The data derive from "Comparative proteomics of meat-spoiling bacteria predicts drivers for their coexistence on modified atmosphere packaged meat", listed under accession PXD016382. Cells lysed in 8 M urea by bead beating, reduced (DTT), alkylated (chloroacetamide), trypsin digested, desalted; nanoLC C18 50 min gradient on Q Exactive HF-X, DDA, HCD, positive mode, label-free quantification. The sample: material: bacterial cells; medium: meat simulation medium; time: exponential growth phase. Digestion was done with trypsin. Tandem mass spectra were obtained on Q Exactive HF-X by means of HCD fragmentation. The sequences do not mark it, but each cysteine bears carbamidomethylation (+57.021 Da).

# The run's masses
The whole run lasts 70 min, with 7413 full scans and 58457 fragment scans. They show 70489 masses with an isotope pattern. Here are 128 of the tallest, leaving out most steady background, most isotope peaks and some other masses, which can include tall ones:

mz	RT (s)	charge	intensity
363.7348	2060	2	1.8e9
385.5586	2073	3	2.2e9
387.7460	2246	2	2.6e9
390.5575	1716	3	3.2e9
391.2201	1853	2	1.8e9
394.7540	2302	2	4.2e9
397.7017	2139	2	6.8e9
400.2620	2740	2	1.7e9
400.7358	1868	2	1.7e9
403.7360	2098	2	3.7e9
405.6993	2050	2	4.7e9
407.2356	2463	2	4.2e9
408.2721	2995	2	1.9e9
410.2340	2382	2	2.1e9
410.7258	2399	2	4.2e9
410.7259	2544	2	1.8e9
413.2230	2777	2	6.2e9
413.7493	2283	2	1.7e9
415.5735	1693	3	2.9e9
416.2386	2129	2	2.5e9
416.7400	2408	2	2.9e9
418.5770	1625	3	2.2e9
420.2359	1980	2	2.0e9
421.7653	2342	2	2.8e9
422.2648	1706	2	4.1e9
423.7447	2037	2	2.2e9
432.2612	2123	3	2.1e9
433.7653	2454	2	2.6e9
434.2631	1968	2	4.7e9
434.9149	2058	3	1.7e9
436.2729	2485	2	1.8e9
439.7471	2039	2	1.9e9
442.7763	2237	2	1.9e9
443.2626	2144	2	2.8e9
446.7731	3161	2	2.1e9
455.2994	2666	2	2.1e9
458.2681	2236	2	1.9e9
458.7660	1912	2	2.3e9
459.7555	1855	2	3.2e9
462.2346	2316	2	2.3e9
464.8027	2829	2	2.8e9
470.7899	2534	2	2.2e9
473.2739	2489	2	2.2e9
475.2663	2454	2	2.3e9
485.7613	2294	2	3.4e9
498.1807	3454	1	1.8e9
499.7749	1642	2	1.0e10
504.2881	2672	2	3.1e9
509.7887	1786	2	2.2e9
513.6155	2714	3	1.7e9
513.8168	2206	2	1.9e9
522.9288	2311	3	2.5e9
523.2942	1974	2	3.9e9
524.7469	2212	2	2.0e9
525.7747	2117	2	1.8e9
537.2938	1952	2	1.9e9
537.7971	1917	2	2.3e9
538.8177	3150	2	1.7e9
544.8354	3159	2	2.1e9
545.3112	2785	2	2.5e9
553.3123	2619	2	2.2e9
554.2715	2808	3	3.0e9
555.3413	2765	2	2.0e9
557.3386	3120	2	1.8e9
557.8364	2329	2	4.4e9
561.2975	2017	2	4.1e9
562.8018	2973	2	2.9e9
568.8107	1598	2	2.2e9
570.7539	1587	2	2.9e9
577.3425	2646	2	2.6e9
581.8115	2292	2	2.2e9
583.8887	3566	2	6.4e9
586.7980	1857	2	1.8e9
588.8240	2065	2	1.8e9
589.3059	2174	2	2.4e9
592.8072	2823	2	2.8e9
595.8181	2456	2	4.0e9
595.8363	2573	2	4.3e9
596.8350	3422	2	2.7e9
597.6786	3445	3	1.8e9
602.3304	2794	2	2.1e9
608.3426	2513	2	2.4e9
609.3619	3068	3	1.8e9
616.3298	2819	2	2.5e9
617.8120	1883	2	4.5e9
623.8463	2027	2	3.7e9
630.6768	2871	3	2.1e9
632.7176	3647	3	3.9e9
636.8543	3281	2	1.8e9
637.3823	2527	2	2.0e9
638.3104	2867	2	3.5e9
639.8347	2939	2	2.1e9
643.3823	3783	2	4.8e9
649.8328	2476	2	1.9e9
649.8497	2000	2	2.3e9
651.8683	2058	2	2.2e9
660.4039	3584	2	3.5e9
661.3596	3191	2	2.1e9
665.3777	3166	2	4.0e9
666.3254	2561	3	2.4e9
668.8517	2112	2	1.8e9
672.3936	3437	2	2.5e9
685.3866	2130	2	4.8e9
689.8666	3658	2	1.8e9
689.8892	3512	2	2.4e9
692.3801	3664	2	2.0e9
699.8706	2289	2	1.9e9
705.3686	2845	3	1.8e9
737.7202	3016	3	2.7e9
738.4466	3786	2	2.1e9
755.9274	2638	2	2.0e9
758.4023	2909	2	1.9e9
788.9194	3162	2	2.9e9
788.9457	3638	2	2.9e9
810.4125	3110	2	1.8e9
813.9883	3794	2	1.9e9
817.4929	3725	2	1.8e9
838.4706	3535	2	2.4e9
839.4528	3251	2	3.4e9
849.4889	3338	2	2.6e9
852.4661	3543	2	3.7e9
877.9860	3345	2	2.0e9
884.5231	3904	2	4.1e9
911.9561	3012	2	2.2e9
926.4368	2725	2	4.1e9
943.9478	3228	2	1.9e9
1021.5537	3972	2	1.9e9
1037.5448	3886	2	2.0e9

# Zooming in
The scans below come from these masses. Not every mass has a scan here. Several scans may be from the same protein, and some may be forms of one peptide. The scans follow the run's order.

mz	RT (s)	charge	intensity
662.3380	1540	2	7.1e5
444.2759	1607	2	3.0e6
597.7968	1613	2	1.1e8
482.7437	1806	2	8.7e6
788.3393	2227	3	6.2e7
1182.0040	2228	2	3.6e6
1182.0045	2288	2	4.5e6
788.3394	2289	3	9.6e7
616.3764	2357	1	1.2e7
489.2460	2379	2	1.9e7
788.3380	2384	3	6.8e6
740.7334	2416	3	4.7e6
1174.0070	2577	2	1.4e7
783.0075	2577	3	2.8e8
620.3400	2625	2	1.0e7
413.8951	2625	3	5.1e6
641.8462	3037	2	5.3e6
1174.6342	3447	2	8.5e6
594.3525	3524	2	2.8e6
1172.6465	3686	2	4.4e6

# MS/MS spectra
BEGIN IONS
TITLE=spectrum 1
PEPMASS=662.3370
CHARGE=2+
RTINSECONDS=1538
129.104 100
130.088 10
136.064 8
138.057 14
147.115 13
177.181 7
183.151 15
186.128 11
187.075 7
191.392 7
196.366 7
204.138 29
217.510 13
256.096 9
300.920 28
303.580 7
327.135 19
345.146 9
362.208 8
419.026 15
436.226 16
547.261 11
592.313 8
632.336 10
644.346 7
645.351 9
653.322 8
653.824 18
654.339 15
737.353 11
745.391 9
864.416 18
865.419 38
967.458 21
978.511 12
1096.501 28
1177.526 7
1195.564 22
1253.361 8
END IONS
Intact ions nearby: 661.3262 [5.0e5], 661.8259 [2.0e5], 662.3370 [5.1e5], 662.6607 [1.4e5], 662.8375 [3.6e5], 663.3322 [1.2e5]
Sequence: KVETQ[Deamidated]TAETMGK 95%
Protein: Nucleoid-associated protein BTBSAS_60042 (yaaK, A0A1D2KFA5)
Peak labels:
mz,ion
129.104,y1-H2O
130.088,y1-NH3
147.115,y1
186.128,y2-H2O
204.138,y2
436.226,y4
547.261,y5-H2O
653.322,p-H2O(2+)
653.824,p-NH3(2+)
737.353,y7
967.458,y9
1096.501,y10
1195.564,y11

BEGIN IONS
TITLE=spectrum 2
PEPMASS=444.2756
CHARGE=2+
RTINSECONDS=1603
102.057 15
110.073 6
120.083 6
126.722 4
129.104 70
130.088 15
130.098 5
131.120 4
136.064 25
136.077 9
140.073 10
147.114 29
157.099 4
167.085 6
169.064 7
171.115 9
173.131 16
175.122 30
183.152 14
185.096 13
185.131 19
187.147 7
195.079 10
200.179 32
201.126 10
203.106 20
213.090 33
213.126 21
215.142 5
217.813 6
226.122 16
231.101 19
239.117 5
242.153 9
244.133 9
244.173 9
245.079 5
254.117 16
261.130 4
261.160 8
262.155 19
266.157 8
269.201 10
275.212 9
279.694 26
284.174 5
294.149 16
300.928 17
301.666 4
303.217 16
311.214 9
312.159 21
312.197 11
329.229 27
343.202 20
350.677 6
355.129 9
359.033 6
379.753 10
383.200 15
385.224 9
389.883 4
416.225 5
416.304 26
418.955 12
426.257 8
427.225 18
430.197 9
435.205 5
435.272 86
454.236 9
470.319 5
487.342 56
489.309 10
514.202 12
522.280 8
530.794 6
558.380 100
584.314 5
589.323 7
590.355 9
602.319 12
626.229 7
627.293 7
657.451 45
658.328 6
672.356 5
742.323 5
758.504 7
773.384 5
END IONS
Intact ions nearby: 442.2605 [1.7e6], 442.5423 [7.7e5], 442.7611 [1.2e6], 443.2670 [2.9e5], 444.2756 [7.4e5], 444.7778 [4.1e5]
Sequence: ETVAALKR 99%
Protein: Probable cadmium-transporting ATPase (CNY62_07140, A0A1D2KXA6)
Peak labels:
mz,ion
102.057,a1
171.115,int(VA)
173.131,int(TV-CO)
175.122,y1
185.131,int(AL)
201.126,int(TV)
203.106,a2
213.090,b2-H2O
231.101,b2
242.153,int(VAA)
244.173,y4(2+)
279.694,y5(2+)
303.217,y2
312.159,b3-H2O
329.229,y6(2+)
343.202,int(TVAA)
379.753,y7(2+)
383.200,b4-H2O
416.304,y3
435.272,p-H2O(2+)
454.236,b5-H2O
470.319,y4-NH3
487.342,y4
558.380,y5
657.451,y6
758.504,y7

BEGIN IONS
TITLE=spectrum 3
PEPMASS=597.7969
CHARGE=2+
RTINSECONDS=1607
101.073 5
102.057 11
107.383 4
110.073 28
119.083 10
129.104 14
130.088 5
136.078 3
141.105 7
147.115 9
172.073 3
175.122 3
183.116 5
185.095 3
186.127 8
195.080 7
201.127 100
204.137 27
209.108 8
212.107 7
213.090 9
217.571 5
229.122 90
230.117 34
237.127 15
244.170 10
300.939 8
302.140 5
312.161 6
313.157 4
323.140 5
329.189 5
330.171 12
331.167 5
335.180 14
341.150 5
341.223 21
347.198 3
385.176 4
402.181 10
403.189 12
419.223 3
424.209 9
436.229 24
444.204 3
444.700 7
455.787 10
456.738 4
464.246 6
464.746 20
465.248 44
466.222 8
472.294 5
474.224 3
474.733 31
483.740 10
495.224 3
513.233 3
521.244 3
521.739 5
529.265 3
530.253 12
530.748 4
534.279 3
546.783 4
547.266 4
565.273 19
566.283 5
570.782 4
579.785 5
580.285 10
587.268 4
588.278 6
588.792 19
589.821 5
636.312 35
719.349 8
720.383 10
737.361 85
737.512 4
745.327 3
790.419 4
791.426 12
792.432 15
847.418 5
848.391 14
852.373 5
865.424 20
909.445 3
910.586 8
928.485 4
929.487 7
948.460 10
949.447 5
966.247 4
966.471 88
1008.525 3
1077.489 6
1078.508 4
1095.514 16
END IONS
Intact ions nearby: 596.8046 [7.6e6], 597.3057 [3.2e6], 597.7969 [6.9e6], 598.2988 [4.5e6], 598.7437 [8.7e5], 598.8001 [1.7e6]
Compared with scan 1, this peptide measures about 129.08 Da lighter. The peaks in common include that scan's y1, y2, y4 and y7.
Sequence: VETQTAETMGK 99%
Protein: Nucleoid-associated protein BTBSAS_60042 (yaaK, A0A1D2KFA5)
Peak labels:
mz,ion
101.073,Imm-Q
102.057,Imm-E
129.104,y1-H2O
130.088,y1-NH3
147.115,y1
186.127,y2-H2O
201.127,a2
204.137,y2
212.107,int(TQ-H2O)
229.122,b2
230.117,int(TQ)
302.140,int(TAE)
312.161,b3-H2O
313.157,int(TQT-H2O)
330.171,b3
331.167,int(TQT)
335.180,y3
403.189,int(TAET)
424.209,y8-H2O(2+)
436.229,y4
474.733,y9-H2O(2+)
483.740,y9(2+)
547.266,y5-H2O
565.273,y5
588.792,p-H2O(2+)
636.312,y6
719.349,y7-H2O
737.361,y7
847.418,y8-H2O
848.391,y8-NH3
865.424,y8
948.460,y9-H2O
949.447,y9-NH3
966.471,y9
1095.514,y10

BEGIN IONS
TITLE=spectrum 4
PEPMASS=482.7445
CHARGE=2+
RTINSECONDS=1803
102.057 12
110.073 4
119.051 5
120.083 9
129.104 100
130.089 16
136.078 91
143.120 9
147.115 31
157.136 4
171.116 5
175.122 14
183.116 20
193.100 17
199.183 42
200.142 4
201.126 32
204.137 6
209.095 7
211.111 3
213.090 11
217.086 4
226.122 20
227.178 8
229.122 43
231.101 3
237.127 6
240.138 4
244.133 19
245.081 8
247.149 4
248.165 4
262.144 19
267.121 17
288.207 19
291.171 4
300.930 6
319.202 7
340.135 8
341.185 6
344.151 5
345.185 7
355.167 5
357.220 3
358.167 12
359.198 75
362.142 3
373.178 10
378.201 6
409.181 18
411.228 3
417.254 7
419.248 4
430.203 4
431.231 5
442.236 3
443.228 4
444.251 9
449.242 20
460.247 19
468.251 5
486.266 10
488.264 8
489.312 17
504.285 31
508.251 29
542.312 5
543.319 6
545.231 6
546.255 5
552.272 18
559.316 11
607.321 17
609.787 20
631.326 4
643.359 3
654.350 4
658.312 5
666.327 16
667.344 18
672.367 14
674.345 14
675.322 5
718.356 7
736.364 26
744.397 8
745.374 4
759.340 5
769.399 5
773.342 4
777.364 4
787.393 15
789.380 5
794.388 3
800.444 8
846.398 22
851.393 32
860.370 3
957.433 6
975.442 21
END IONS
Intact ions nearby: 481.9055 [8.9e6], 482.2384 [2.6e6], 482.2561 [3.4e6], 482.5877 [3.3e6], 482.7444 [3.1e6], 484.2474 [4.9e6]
Sequence: LDEVVM[Oxidation]DK 99%
Protein: Probable cadmium-transporting ATPase (CNY62_07140, A0A1D2KXA6)
Peak labels:
mz,ion
102.057,Imm-E
129.104,y1-H2O
130.089,y1-NH3
147.115,y1
201.126,a2
211.111,b2-H2O
229.122,b2
244.133,y2-H2O
262.144,y2
344.151,int(DEV)
358.167,b3
362.142,int(VM[Oxidation]D)
409.181,y3
444.251,y4-CH4SO
508.251,y4
543.319,y5-CH4SO
607.321,y5
672.367,y6-CH4SO
718.356,y6-H2O
736.364,y6
787.393,y7-CH4SO
851.393,y7

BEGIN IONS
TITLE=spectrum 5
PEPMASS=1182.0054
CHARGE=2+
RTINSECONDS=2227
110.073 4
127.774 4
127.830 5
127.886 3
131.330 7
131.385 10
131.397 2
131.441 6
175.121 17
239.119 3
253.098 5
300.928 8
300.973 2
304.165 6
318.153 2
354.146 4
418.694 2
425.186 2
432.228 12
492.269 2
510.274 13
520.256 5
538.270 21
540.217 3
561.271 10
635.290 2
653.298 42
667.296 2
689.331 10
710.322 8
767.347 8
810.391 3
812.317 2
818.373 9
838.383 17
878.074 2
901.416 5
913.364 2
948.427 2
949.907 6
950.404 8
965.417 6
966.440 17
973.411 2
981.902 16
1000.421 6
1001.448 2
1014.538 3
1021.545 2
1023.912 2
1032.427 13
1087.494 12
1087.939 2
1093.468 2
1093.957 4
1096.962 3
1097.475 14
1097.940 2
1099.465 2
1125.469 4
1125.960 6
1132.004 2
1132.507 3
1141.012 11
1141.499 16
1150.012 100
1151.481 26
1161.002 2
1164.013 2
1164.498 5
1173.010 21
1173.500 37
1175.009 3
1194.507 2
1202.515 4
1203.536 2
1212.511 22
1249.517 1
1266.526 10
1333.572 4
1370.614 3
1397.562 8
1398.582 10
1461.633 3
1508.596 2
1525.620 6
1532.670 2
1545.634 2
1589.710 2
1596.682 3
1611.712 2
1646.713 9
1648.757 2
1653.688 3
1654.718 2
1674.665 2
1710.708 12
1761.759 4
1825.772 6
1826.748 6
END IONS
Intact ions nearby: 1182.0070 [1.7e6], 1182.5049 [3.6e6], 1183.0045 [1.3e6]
Sequence: IGETHDGGAQMDWM[Oxidation]EQEQER 99%
Protein: Elongation factor G (fusA, A0A1D2JVD7)
Peak labels:
mz,ion
110.073,Imm-H
175.121,y1
239.119,int(TH)
253.098,int(HD)
304.165,y2
354.146,int(THD)
425.186,int(GETH)
432.228,y3
510.274,a5
520.256,b5-H2O
538.270,b5
561.271,y4
635.290,b6-H2O
653.298,b6
689.331,y5
710.322,b7
767.347,b8
818.373,y6
838.383,b9
901.416,y7-CH4SO
913.364,y15(2+)
948.427,b10-H2O
949.907,y16-CH4SO(2+)
950.404,y16-CH4SO(2+) M+1
965.417,y7
966.440,b10
981.902,y16(2+)
1000.421,y17-CH4SO(2+)
1023.912,y17-NH3(2+)
1032.427,y17(2+)
1087.494,y8-CH4SO
1087.939,y18-H2O(2+)
1096.962,y18(2+)
1097.475,b11
1125.469,y19(2+)
1151.481,y8
1173.010,p-H2O(2+)
1173.500,p-NH3(2+)
1194.507,b12-H2O
1212.511,b12
1266.526,y9
1333.572,y10-CH4SO
1397.562,y10
1398.582,b13
1461.633,y11-CH4SO
1508.596,y11-NH3
1525.620,y11
1532.670,y12-CH4SO
1545.634,b14
1596.682,y12
1646.713,y14-CH4SO
1653.688,y13
1674.665,b15
1710.708,y14

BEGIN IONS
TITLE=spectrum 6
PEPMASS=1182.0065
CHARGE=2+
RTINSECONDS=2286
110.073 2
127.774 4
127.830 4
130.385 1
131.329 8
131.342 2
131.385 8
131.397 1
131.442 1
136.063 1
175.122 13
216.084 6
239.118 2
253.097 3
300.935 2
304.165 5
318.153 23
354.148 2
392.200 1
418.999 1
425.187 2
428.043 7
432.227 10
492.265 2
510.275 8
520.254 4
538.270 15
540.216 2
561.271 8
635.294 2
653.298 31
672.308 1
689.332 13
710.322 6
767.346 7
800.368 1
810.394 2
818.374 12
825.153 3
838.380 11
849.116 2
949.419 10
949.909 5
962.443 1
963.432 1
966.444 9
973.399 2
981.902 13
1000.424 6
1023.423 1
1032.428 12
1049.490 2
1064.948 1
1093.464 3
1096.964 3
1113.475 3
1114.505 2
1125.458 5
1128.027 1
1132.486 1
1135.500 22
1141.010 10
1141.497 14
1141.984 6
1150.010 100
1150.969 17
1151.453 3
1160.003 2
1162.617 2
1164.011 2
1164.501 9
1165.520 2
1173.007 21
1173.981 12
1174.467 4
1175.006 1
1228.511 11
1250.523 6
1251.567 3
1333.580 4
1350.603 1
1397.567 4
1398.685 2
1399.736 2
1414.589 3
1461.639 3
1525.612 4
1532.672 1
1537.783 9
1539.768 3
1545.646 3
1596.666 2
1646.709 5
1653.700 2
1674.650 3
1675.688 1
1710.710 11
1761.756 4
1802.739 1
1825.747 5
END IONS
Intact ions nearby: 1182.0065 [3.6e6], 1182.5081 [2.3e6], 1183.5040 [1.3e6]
Same precursor as scan 5. A modification may sit on another residue here, which would move the fragments between the two sites. The peaks in common include scan 5's y6, y10, y12, y13, y14, y16(2+), y17(2+) and y19(2+).
Sequence: IGETHDGGAQM[Oxidation]DWMEQEQER 99%
Protein: Elongation factor G (fusA, A0A1D2JVD7)
Peak labels:
mz,ion
110.073,Imm-H
175.122,y1
239.118,int(TH)
253.097,int(HD)
304.165,y2
354.148,int(THD)
425.187,int(GETH)
432.227,y3
510.275,a5
520.254,b5-H2O
538.270,b5
561.271,y4
635.294,b6-H2O
653.298,b6
672.308,y5-NH3
689.332,y5
710.322,b7
767.346,b8
800.368,y6-H2O
818.374,y6
838.380,b9
949.419,y7
949.909,y16-CH4SO(2+)
966.444,b10
973.399,y16-NH3(2+)
981.902,y16(2+)
1000.424,y17-CH4SO(2+)
1023.423,y17-H2O(2+)
1032.428,y17(2+)
1093.464,y19-CH4SO(2+)
1113.475,b11
1125.458,y19(2+)
1135.500,y8
1150.010,p-CH4SO(2+)
1173.007,p-H2O(2+)
1228.511,b12
1250.523,y9
1397.567,y10
1414.589,b13
1532.672,y12-CH4SO
1596.666,y12
1646.709,y14-CH4SO
1653.700,y13
1710.710,y14
1802.739,b16
1825.747,y15

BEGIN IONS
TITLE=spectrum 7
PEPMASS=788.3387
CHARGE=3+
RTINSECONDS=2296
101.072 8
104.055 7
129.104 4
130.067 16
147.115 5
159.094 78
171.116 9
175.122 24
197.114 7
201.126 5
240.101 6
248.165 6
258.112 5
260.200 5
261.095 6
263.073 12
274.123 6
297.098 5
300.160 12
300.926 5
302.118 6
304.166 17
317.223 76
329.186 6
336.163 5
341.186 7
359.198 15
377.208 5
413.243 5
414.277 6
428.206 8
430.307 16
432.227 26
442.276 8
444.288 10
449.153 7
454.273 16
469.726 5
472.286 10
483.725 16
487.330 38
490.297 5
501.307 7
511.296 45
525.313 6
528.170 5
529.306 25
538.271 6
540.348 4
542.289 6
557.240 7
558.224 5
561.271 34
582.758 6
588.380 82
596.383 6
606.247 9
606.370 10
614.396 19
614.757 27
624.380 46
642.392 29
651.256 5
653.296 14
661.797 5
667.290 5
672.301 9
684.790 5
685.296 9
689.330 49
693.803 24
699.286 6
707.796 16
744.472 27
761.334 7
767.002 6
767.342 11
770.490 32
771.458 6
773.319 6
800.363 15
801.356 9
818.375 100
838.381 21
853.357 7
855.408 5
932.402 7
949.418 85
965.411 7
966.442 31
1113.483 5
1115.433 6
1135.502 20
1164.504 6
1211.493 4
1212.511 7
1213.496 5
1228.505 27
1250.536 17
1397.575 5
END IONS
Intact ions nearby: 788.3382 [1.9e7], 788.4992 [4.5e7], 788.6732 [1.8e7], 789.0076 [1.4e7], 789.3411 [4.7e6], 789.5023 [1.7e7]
Same neutral mass as scan 5, in a different charge state. A modification may sit on another residue here, which would move the fragments between the two sites. Recurring here: scan 5's b10, y1, y2, y3, y4, y5, y6 and y10.
Sequence: IGETHDGGAQM[Oxidation]DWMEQEQER 99%
Protein: Elongation factor G (fusA, A0A1D2JVD7)
Peak labels:
mz,ion
101.072,Imm-Q
104.055,Imm-M
159.094,Imm-W
171.116,b2
175.122,y1
240.101,int(EQ-H2O)
258.112,int(EQ)
261.095,int(ME)
263.073,int(M[Oxidation]D)
274.123,int(DW-CO)
300.160,b3
302.118,int(DW)
304.166,y2
336.163,y5-H2O(2+)
432.227,y3
449.153,int(M[Oxidation]DW)
483.725,b10(2+)
538.271,b5
557.240,b11(2+)
561.271,y4
606.247,b12-NH3(2+)
614.757,b12(2+)
653.296,b6
667.290,y10-CH4SO(2+)
672.301,y5-NH3
689.330,y5
699.286,y10(2+)
707.796,b13(2+)
767.002,p-CH4SO(3+)
767.342,b8
773.319,b14(2+)
800.363,y6-H2O
801.356,y6-NH3
818.375,y6
838.381,b9
949.418,y7
966.442,b10
1113.483,b11
1135.502,y8
1164.504,b12-CH4SO
1211.493,b12-NH3
1228.505,b12
1250.536,y9
1397.575,y10

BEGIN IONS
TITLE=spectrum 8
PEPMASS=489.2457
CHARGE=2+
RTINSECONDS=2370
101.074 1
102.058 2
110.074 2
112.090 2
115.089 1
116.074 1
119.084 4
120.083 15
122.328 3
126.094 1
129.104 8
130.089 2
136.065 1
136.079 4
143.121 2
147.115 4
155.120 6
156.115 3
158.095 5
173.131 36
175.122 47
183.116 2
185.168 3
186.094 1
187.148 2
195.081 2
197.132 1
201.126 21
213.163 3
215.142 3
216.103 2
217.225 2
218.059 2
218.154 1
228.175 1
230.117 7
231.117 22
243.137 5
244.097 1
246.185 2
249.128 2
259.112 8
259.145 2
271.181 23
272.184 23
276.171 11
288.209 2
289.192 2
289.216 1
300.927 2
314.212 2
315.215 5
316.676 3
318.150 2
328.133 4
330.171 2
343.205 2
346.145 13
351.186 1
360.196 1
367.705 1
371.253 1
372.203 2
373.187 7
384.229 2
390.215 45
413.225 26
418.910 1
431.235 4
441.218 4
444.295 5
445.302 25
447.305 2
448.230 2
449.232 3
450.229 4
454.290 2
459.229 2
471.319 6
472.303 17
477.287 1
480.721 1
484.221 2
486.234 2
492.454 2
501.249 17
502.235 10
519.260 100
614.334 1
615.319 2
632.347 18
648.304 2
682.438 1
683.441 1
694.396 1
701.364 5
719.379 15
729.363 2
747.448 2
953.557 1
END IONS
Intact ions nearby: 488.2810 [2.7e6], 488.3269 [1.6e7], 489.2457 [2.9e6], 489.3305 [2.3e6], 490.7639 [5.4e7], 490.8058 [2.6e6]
Sequence: [Glu->pyro-Glu]-EFSLENTR 75%
Protein: Elongation factor G (fusA, A0A1D2JVD7), if the peptide is right
Peak labels:
mz,ion
102.058,Imm-E
112.090,Imm-R-NH3
120.083,Imm-F
158.095,y1-NH3
173.131,int(SL-CO)
175.122,y1
183.116,int(SL-H2O)
201.126,int(SL)
215.142,int(LE-CO)
216.103,int(NT)
231.117,a2
243.137,int(LE)
244.097,int(EN)
259.112,b2
259.145,y2-NH3
276.171,y2
316.676,y5(2+)
318.150,a3
328.133,b3-H2O
330.171,int(SLE)
346.145,b3
351.186,y6-H2O(2+)
360.196,y6(2+)
372.203,y3-H2O
373.187,y3-NH3
390.215,y3
431.235,a4
441.218,b4-H2O
459.229,b4
501.249,y4-H2O
502.235,y4-NH3
519.260,y4
614.334,y5-H2O
615.319,y5-NH3
632.347,y5
701.364,y6-H2O
719.379,y6

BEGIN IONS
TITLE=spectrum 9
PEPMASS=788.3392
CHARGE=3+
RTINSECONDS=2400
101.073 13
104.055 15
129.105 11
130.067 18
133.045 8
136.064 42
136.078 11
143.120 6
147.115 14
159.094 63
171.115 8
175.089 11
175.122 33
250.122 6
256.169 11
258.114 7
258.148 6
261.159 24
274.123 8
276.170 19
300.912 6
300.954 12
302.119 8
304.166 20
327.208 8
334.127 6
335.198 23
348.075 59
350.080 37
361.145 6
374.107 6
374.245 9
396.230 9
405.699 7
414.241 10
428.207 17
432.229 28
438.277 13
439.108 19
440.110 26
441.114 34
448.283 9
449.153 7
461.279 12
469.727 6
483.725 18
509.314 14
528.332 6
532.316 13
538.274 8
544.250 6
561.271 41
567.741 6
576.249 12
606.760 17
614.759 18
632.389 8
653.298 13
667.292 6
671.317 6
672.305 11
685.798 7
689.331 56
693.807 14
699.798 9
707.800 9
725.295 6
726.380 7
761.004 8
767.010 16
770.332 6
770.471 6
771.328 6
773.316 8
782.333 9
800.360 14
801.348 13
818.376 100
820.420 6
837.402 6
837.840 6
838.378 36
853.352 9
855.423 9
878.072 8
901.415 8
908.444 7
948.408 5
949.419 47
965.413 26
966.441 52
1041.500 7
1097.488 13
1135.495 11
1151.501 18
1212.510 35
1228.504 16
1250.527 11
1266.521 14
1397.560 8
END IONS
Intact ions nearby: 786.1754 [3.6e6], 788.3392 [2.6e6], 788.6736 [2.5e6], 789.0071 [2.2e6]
Same neutral mass as scan 5, at another charge, but 3 min later. The peaks in common include scan 5's y3, y4, y5, y6, y7, y8, y9 and y10.
Sequence: IGETHDGGAQMDWM[Oxidation]EQEQER 95%
Protein: Elongation factor G (fusA, A0A1D2JVD7)
Peak labels:
mz,ion
101.073,Imm-Q
104.055,Imm-M
143.120,a2
159.094,Imm-W
171.115,b2
175.122,y1
258.114,int(EQ)
274.123,int(DW-CO)
302.119,int(DW)
304.166,y2
334.127,int(WM[Oxidation])
432.229,y3
449.153,int(DWM[Oxidation])
483.725,b10(2+)
538.274,b5
544.250,y8-CH4SO(2+)
561.271,y4
567.741,y8-NH3(2+)
576.249,y8(2+)
606.760,b12(2+)
653.298,b6
671.317,y5-H2O
672.305,y5-NH3
689.331,y5
699.798,b13(2+)
767.010,p-CH4SO(3+)
773.316,b14(2+)
782.333,p-H2O(3+)
800.360,y6-H2O
801.348,y6-NH3
818.376,y6
837.840,b15(2+)
838.378,b9
901.415,y7-CH4SO
949.419,b10-NH3
965.413,y7
966.441,b10
1097.488,b11
1151.501,y8
1212.510,b12
1266.521,y9
1397.560,y10

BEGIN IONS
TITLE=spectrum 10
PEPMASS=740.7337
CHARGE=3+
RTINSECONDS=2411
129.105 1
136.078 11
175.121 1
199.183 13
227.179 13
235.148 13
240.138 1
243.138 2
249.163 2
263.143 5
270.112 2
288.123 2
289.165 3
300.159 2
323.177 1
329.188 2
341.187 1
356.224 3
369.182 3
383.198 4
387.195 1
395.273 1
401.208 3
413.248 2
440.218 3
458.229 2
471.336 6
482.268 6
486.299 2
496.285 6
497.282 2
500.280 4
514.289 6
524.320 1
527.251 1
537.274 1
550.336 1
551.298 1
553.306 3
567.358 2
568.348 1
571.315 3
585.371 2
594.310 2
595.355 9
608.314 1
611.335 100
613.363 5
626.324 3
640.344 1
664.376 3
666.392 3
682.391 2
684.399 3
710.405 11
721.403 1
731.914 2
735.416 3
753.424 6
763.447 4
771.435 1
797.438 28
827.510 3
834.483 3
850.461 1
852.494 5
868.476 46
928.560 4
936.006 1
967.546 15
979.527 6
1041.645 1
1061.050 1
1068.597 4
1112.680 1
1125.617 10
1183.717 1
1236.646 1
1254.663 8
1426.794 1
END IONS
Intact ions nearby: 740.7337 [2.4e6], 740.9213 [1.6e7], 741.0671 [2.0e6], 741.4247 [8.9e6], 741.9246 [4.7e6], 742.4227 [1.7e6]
Sequence: VYSGSSNVNEAAITGEAVPVKK 90%
Protein: Probable cadmium-transporting ATPase (CNY62_07140, A0A1D2KXA6)
Peak labels:
mz,ion
129.105,y1-H2O
136.078,Imm-Y
235.148,a2
263.143,b2
471.336,y4
763.447,y15(2+)
827.510,y8
928.560,y9
936.006,y19(2+)
979.527,y20(2+)
1041.645,y10
1061.050,y21(2+)
1112.680,y11
1183.717,y12
1426.794,y14
Likely co-fragmented peptide: ILEGTVASVPPQGGR, 2+, precursor 740.92. Ions: y1 175.121, b2 227.179, y3 289.165, b3 356.224, b4 413.248, y6 611.335, b6 613.363, b7 684.399, y7 710.405, b8 771.435, y8 797.438, y9 868.476, y10 967.546, y11 1068.597, y12 1125.617, y13 1254.663

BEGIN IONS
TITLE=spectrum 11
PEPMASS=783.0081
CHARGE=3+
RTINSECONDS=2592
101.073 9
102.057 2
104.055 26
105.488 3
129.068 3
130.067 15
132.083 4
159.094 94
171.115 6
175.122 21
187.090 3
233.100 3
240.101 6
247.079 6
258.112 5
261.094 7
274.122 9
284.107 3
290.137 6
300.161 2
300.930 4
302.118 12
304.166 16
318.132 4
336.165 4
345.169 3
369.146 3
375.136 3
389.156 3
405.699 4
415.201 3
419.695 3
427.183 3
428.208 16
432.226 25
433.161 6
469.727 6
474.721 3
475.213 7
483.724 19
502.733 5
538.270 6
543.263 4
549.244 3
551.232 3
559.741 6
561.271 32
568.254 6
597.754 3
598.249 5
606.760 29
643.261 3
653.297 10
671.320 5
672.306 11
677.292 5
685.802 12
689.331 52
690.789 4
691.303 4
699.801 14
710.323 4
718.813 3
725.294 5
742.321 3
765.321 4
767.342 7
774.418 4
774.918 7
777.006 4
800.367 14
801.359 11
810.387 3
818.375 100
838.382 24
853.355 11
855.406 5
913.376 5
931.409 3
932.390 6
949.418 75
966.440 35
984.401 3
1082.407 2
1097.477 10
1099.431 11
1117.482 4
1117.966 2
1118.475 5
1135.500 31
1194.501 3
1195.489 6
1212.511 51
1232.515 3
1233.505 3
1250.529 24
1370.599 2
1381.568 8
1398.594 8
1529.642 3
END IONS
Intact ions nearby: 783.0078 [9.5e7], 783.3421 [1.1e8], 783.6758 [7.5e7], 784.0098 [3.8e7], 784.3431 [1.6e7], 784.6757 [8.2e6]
Compared with scan 7, the neutral mass is about 15.99 Da lighter. Recurring here: scan 7's y2, y3, y4, y5, y6, y7, y8 and y9. Moved by the same mass, divided by the ion's charge: scan 7's b11 to 1097.477, b11(2+) to 549.244, b12 to 1212.511, b12(2+) to 606.760, b13(2+) to 699.801.
Sequence: IGETHDGGAQMDWMEQEQER 99%
Protein: Elongation factor G (fusA, A0A1D2JVD7)
Peak labels:
mz,ion
101.073,Imm-Q
102.057,Imm-E
104.055,Imm-M
129.068,int(GA)
159.094,Imm-W
171.115,b2
175.122,y1
233.100,int(ME-CO)
240.101,int(EQ-H2O)
247.079,int(MD)
258.112,int(EQ)
261.094,int(ME)
274.122,int(DW-CO)
290.137,int(WM-CO)
300.161,b3
302.118,int(DW)
304.166,y2
318.132,int(WM)
336.165,y5-H2O(2+)
345.169,y5(2+)
375.136,int(QMD)
389.156,int(MEQ)
415.201,y3-NH3
419.695,b9(2+)
432.226,y3
433.161,int(MDW)
474.721,b10-H2O(2+)
475.213,y7(2+)
483.724,b10(2+)
538.270,b5
543.263,y4-H2O
549.244,b11(2+)
559.741,y8-NH3(2+)
561.271,y4
568.254,y8(2+)
597.754,b12-H2O(2+)
598.249,b12-NH3(2+)
606.760,b12(2+)
653.297,b6
671.320,y5-H2O
672.306,y5-NH3
689.331,y5
690.789,b13-H2O(2+)
699.801,b13(2+)
710.323,b7
765.321,b14(2+)
767.342,b8
777.006,p-H2O(3+)
800.367,y6-H2O
810.387,a9
818.375,y6
838.382,b9
931.409,y7-H2O
932.390,y7-NH3
949.418,y7
966.440,b10
1097.477,b11
1117.482,y8-H2O
1118.475,y8-NH3
1135.500,y8
1194.501,b12-H2O
1195.489,b12-NH3
1212.511,b12
1232.515,y9-H2O
1233.505,y9-NH3
1250.529,y9
1370.599,a13
1381.568,y10
1398.594,b13
1529.642,b14

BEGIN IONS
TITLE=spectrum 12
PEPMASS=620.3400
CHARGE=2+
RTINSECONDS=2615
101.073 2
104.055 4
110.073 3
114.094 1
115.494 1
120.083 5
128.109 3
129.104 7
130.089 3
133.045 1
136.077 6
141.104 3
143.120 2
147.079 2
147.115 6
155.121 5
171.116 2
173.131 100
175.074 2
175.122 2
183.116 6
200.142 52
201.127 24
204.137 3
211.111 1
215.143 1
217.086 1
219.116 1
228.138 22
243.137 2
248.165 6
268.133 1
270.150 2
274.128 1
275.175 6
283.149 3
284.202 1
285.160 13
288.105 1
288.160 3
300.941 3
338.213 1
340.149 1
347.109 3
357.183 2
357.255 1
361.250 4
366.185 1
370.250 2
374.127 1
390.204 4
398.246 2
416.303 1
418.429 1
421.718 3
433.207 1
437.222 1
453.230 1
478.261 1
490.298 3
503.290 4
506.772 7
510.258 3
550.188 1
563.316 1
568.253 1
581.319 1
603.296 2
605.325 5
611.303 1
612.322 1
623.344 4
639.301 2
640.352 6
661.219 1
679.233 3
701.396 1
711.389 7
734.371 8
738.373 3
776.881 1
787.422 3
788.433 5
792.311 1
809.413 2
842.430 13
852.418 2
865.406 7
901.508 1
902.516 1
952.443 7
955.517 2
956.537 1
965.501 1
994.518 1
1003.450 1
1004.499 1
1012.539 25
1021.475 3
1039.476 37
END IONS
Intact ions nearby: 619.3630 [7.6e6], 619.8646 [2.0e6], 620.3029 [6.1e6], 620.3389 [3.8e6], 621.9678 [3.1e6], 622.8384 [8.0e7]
Sequence: NIGIMAHIDAGK 99%
Protein: Elongation factor G (fusA, A0A1D2JVD7)
Peak labels:
mz,ion
104.055,Imm-M
110.073,Imm-H
129.104,y1-H2O
130.089,y1-NH3
147.115,y1
200.142,a2
204.137,y2
211.111,b2-NH3
228.138,b2
268.133,b3-NH3
275.175,y3
284.202,int(IGI)
285.160,b3
340.149,int(MAH)
357.183,int(IDAG)
366.185,int(HID)
370.250,a4
390.204,y4
398.246,b4
421.718,y8(2+)
437.222,int(AHID)
478.261,y9(2+)
503.290,y5
506.772,y10(2+)
510.258,b10-NH3(2+)
563.316,y11(2+)
640.352,y6
711.389,y7
842.430,y8
955.517,y9
965.501,b9
1012.539,y10
Likely co-fragmented peptide: SISSMEDEITK, 2+, precursor 620.30. Ions: b2 201.127, y2 248.165, b3 288.160, y3 361.250, y4 490.298, y5 605.325, y6 734.371, y7 865.406, y8 952.443, y9 1039.476

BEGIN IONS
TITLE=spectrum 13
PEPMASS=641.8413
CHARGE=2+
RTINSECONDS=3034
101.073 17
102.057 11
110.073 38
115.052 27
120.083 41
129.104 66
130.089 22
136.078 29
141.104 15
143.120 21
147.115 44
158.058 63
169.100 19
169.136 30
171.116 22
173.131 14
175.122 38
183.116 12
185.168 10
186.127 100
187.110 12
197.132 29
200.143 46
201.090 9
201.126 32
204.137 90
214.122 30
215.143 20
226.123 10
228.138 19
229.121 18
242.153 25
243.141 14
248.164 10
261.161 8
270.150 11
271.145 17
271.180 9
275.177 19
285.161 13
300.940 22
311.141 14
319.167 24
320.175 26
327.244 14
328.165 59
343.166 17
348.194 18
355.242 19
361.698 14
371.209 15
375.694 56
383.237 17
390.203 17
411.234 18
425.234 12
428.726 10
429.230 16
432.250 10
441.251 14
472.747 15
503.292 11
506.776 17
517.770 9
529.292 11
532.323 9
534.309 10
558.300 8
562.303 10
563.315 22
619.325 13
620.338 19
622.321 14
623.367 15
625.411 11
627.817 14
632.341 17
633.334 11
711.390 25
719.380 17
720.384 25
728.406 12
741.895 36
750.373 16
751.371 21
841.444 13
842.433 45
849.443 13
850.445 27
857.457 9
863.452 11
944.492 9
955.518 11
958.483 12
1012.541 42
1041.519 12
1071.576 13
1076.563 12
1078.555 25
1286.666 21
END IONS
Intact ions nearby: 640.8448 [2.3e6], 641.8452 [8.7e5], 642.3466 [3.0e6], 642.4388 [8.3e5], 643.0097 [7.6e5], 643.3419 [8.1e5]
Relative to scan 12, the neutral mass is about 43.00 Da heavier. Shared peaks include scan 12's y4, y5, y7, y8, y9, y10, y10(2+) and y11(2+). Moved by the same mass: scan 12's b2 to 271.145, b3 to 328.165, b4 to 441.251.
Sequence: [Carbamyl]-NIGIMAHIDAGK 90%
Protein: Elongation factor G (fusA, A0A1D2JVD7)
Peak labels:
mz,ion
110.073,Imm-H
129.104,y1-H2O
130.089,y1-NH3
147.115,y1
158.058,b1
186.127,y2-H2O
187.110,y2-NH3
204.137,y2
271.145,b2
275.177,y3
311.141,b3-NH3
328.165,b3
390.203,y4
441.251,b4
503.292,y5
506.776,y10(2+)
563.315,y11(2+)
633.334,p-NH3(2+)
711.390,y7
842.433,y8
955.518,y9
1012.541,y10

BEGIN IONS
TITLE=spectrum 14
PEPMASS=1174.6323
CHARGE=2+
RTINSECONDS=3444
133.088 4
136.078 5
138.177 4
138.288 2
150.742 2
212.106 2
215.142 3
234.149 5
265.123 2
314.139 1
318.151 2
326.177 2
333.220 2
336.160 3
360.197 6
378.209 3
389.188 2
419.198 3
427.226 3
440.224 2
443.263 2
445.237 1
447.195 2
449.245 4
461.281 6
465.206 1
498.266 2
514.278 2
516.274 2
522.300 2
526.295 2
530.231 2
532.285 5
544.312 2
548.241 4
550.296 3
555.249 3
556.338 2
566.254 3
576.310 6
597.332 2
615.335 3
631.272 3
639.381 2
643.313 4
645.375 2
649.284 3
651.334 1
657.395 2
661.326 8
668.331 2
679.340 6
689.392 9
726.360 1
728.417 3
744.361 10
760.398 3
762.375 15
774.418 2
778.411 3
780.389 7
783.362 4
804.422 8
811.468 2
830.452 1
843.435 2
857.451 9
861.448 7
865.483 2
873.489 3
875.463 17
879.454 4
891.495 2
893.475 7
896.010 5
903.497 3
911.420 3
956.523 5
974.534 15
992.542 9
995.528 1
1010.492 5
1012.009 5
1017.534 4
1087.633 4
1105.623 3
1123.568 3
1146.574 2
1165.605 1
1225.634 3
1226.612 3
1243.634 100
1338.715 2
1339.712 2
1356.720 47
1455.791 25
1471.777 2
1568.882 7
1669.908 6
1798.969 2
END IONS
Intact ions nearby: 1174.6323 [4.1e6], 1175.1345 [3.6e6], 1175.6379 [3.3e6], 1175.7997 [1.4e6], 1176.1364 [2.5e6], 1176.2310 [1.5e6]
Sequence: LTYATETLVLPENVDLDQVSK 99%
Protein: Probable cadmium-transporting ATPase (CNY62_07140, A0A1D2KXA6)
Peak labels:
mz,ion
136.078,Imm-Y
215.142,b2
234.149,y2
265.123,int(TY)
318.151,int(TYA-H2O)
333.220,y3
336.160,int(TYA)
360.197,b3-H2O
378.209,b3
440.224,int(PENV)
443.263,y4-H2O
445.237,int(TETL)
449.245,b4
461.281,y4
465.206,int(YATE)
522.300,a5
532.285,b5-H2O
550.296,b5
555.249,int(PENVD)
576.310,y5
661.326,b6-H2O
668.331,int(PENVDL)
679.340,b6
689.392,y6
762.375,b7-H2O
780.389,b7
804.422,y7
865.483,a8
875.463,b8-H2O
893.475,b8
903.497,y8
974.534,b9-H2O
992.542,b9
1017.534,y9
1105.623,b10
1146.574,y10
1225.634,y11-H2O
1226.612,y11-NH3
1243.634,y11
1338.715,y12-H2O
1339.712,y12-H2O M+1
1356.720,y12
1455.791,y13
1568.882,y14
1669.908,y15
1798.969,y16

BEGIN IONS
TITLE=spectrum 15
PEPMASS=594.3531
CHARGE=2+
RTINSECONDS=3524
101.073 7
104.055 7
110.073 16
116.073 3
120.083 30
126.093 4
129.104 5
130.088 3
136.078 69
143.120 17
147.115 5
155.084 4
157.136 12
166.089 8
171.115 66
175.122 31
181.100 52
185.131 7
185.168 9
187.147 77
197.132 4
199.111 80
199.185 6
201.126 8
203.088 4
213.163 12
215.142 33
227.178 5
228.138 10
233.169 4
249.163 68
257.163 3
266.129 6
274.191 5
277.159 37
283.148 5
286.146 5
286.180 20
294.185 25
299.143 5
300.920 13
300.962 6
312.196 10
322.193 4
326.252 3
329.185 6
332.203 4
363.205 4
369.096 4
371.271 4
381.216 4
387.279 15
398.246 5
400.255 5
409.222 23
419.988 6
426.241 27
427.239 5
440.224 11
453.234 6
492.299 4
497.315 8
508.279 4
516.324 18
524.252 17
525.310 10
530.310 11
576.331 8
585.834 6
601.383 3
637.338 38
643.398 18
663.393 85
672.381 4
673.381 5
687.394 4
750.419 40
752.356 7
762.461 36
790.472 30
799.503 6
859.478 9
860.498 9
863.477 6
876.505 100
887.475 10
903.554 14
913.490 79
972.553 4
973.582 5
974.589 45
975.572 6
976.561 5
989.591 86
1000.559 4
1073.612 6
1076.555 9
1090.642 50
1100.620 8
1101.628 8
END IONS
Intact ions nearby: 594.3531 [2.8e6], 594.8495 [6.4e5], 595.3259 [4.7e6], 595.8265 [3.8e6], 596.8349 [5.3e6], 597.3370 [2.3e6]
Sequence: PTINVFEIVR 99%
Protein: Probable cadmium-transporting ATPase (CNY62_07140, A0A1D2KXA6)
Peak labels:
mz,ion
120.083,Imm-F
171.115,a2
175.122,y1
181.100,b2-H2O
185.168,int(IV-CO)
187.147,int(TI-CO)
197.132,int(TI-H2O)
199.111,b2
213.163,int(IV)
215.142,int(TI)
228.138,int(IN)
257.163,y2-NH3
274.191,y2
294.185,b3-H2O
312.196,b3
329.185,int(TIN)
332.203,y5(2+)
387.279,y3
398.246,a4
426.241,b4
497.315,a5
508.279,b5-NH3
516.324,y4
525.310,b5
585.834,p-NH3(2+)
663.393,y5
672.381,b6
762.461,y6
859.478,y7-NH3
876.505,y7
989.591,y8
1073.612,y9-NH3
1090.642,y9

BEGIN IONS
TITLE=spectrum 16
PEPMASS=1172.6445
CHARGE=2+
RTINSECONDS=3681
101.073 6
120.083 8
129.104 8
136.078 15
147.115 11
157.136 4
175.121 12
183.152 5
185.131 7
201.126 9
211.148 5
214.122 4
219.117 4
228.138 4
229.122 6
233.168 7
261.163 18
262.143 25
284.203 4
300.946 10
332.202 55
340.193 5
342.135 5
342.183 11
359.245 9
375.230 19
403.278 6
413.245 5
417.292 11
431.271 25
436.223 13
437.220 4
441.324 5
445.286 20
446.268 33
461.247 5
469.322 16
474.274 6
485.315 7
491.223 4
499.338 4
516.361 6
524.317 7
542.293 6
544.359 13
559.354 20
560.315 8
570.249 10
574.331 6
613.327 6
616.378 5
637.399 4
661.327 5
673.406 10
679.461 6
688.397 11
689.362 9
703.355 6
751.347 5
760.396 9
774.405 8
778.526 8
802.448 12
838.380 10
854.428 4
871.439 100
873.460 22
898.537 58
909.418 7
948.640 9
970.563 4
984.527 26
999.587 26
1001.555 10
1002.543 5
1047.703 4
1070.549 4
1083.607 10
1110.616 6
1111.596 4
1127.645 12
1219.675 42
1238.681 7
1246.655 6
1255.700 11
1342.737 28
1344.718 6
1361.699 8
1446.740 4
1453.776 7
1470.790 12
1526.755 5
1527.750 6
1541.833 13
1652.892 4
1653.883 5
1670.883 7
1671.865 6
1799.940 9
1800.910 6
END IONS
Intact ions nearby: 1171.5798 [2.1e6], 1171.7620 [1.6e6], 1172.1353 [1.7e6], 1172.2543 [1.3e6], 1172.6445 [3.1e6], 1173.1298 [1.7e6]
Sequence: IFALVEEAQSQQTPLELAIDK at M+1 99%
Protein: Probable cadmium-transporting ATPase (CNY62_07140, A0A1D2KXA6)
Peak labels:
mz,ion
101.073,Imm-Q
120.083,Imm-F
129.104,y1-H2O
147.115,y1
157.136,int(AL-CO)
183.152,int(PL-CO)
185.131,int(AL)
201.126,int(VE-CO)
211.148,int(PL)
219.117,int(FA)
229.122,int(VE)
233.168,a2
261.163,b2
262.143,y2
284.203,int(ALV)
332.202,b3
340.193,int(PLE)
375.230,y3
413.245,int(ALVE)
417.292,a4
431.271,int(FALV)
445.286,b4
446.268,y4
516.361,a5
524.317,int(PLELA)
544.359,b5
559.354,y5
637.399,int(PLELAI)
673.406,b6
688.397,y6
802.448,b7
898.537,y8
984.527,b9-NH3
999.587,y9
1001.555,b9
1110.616,y10-NH3
1127.645,y10
1238.681,y11-NH3
1255.700,y11
1342.737,y12
1453.776,y13-NH3
1470.790,y13
1541.833,y14
1670.883,y15
1799.940,y16

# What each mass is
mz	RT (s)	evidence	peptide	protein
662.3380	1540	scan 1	KVETQ[Deamidated]TAETMGK	yaaK
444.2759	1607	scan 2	ETVAALKR	Probable cadmium-transporting ATPase (A0A1D2KXA6)
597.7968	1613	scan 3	VETQTAETMGK	yaaK
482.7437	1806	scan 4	LDEVVM[Oxidation]DK	Probable cadmium-transporting ATPase (A0A1D2KXA6)
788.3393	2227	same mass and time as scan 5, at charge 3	IGETHDGGAQMDWM[Oxidation]EQEQER	fusA
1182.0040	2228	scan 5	IGETHDGGAQMDWM[Oxidation]EQEQER	fusA
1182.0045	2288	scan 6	IGETHDGGAQM[Oxidation]DWMEQEQER	fusA
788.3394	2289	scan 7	IGETHDGGAQM[Oxidation]DWMEQEQER	fusA
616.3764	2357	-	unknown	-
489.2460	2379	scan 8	[Glu->pyro-Glu]-EFSLENTR (uncertain)	fusA, if the peptide is right
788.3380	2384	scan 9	IGETHDGGAQMDWM[Oxidation]EQEQER	fusA
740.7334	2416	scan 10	VYSGSSNVNEAAITGEAVPVKK	Probable cadmium-transporting ATPase (A0A1D2KXA6)
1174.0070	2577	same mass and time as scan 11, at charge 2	IGETHDGGAQMDWMEQEQER	fusA
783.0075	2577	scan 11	IGETHDGGAQMDWMEQEQER	fusA
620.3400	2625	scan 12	NIGIMAHIDAGK	fusA
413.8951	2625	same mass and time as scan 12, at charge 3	NIGIMAHIDAGK	fusA
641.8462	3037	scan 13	[Carbamyl]-NIGIMAHIDAGK	fusA
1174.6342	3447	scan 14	LTYATETLVLPENVDLDQVSK	Probable cadmium-transporting ATPase (A0A1D2KXA6)
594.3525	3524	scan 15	PTINVFEIVR	Probable cadmium-transporting ATPase (A0A1D2KXA6)
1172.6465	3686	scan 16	IFALVEEAQSQQTPLELAIDK at M+1	Probable cadmium-transporting ATPase (A0A1D2KXA6)

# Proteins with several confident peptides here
- Scans 1 and 3: 2 peptides of Nucleoid-associated protein BTBSAS_60042 (yaaK, A0A1D2KFA5). These scans cover residues 84-95 of its 106 residues.
- Scans 2, 4, 10, 14, 15 and 16: 6 peptides of Probable cadmium-transporting ATPase (CNY62_07140, A0A1D2KXA6). These scans cover residues 33-53, 236-257, 290-310, 390-397, 418-427 and 532-539 of its 713 residues.
- Scans 5, 6, 7, 9, 11, 12 and 13: 2 peptides of Elongation factor G (fusA, A0A1D2JVD7). These scans cover residues 12-23 and 40-59 of its 691 residues. Scan 8 may belong here too.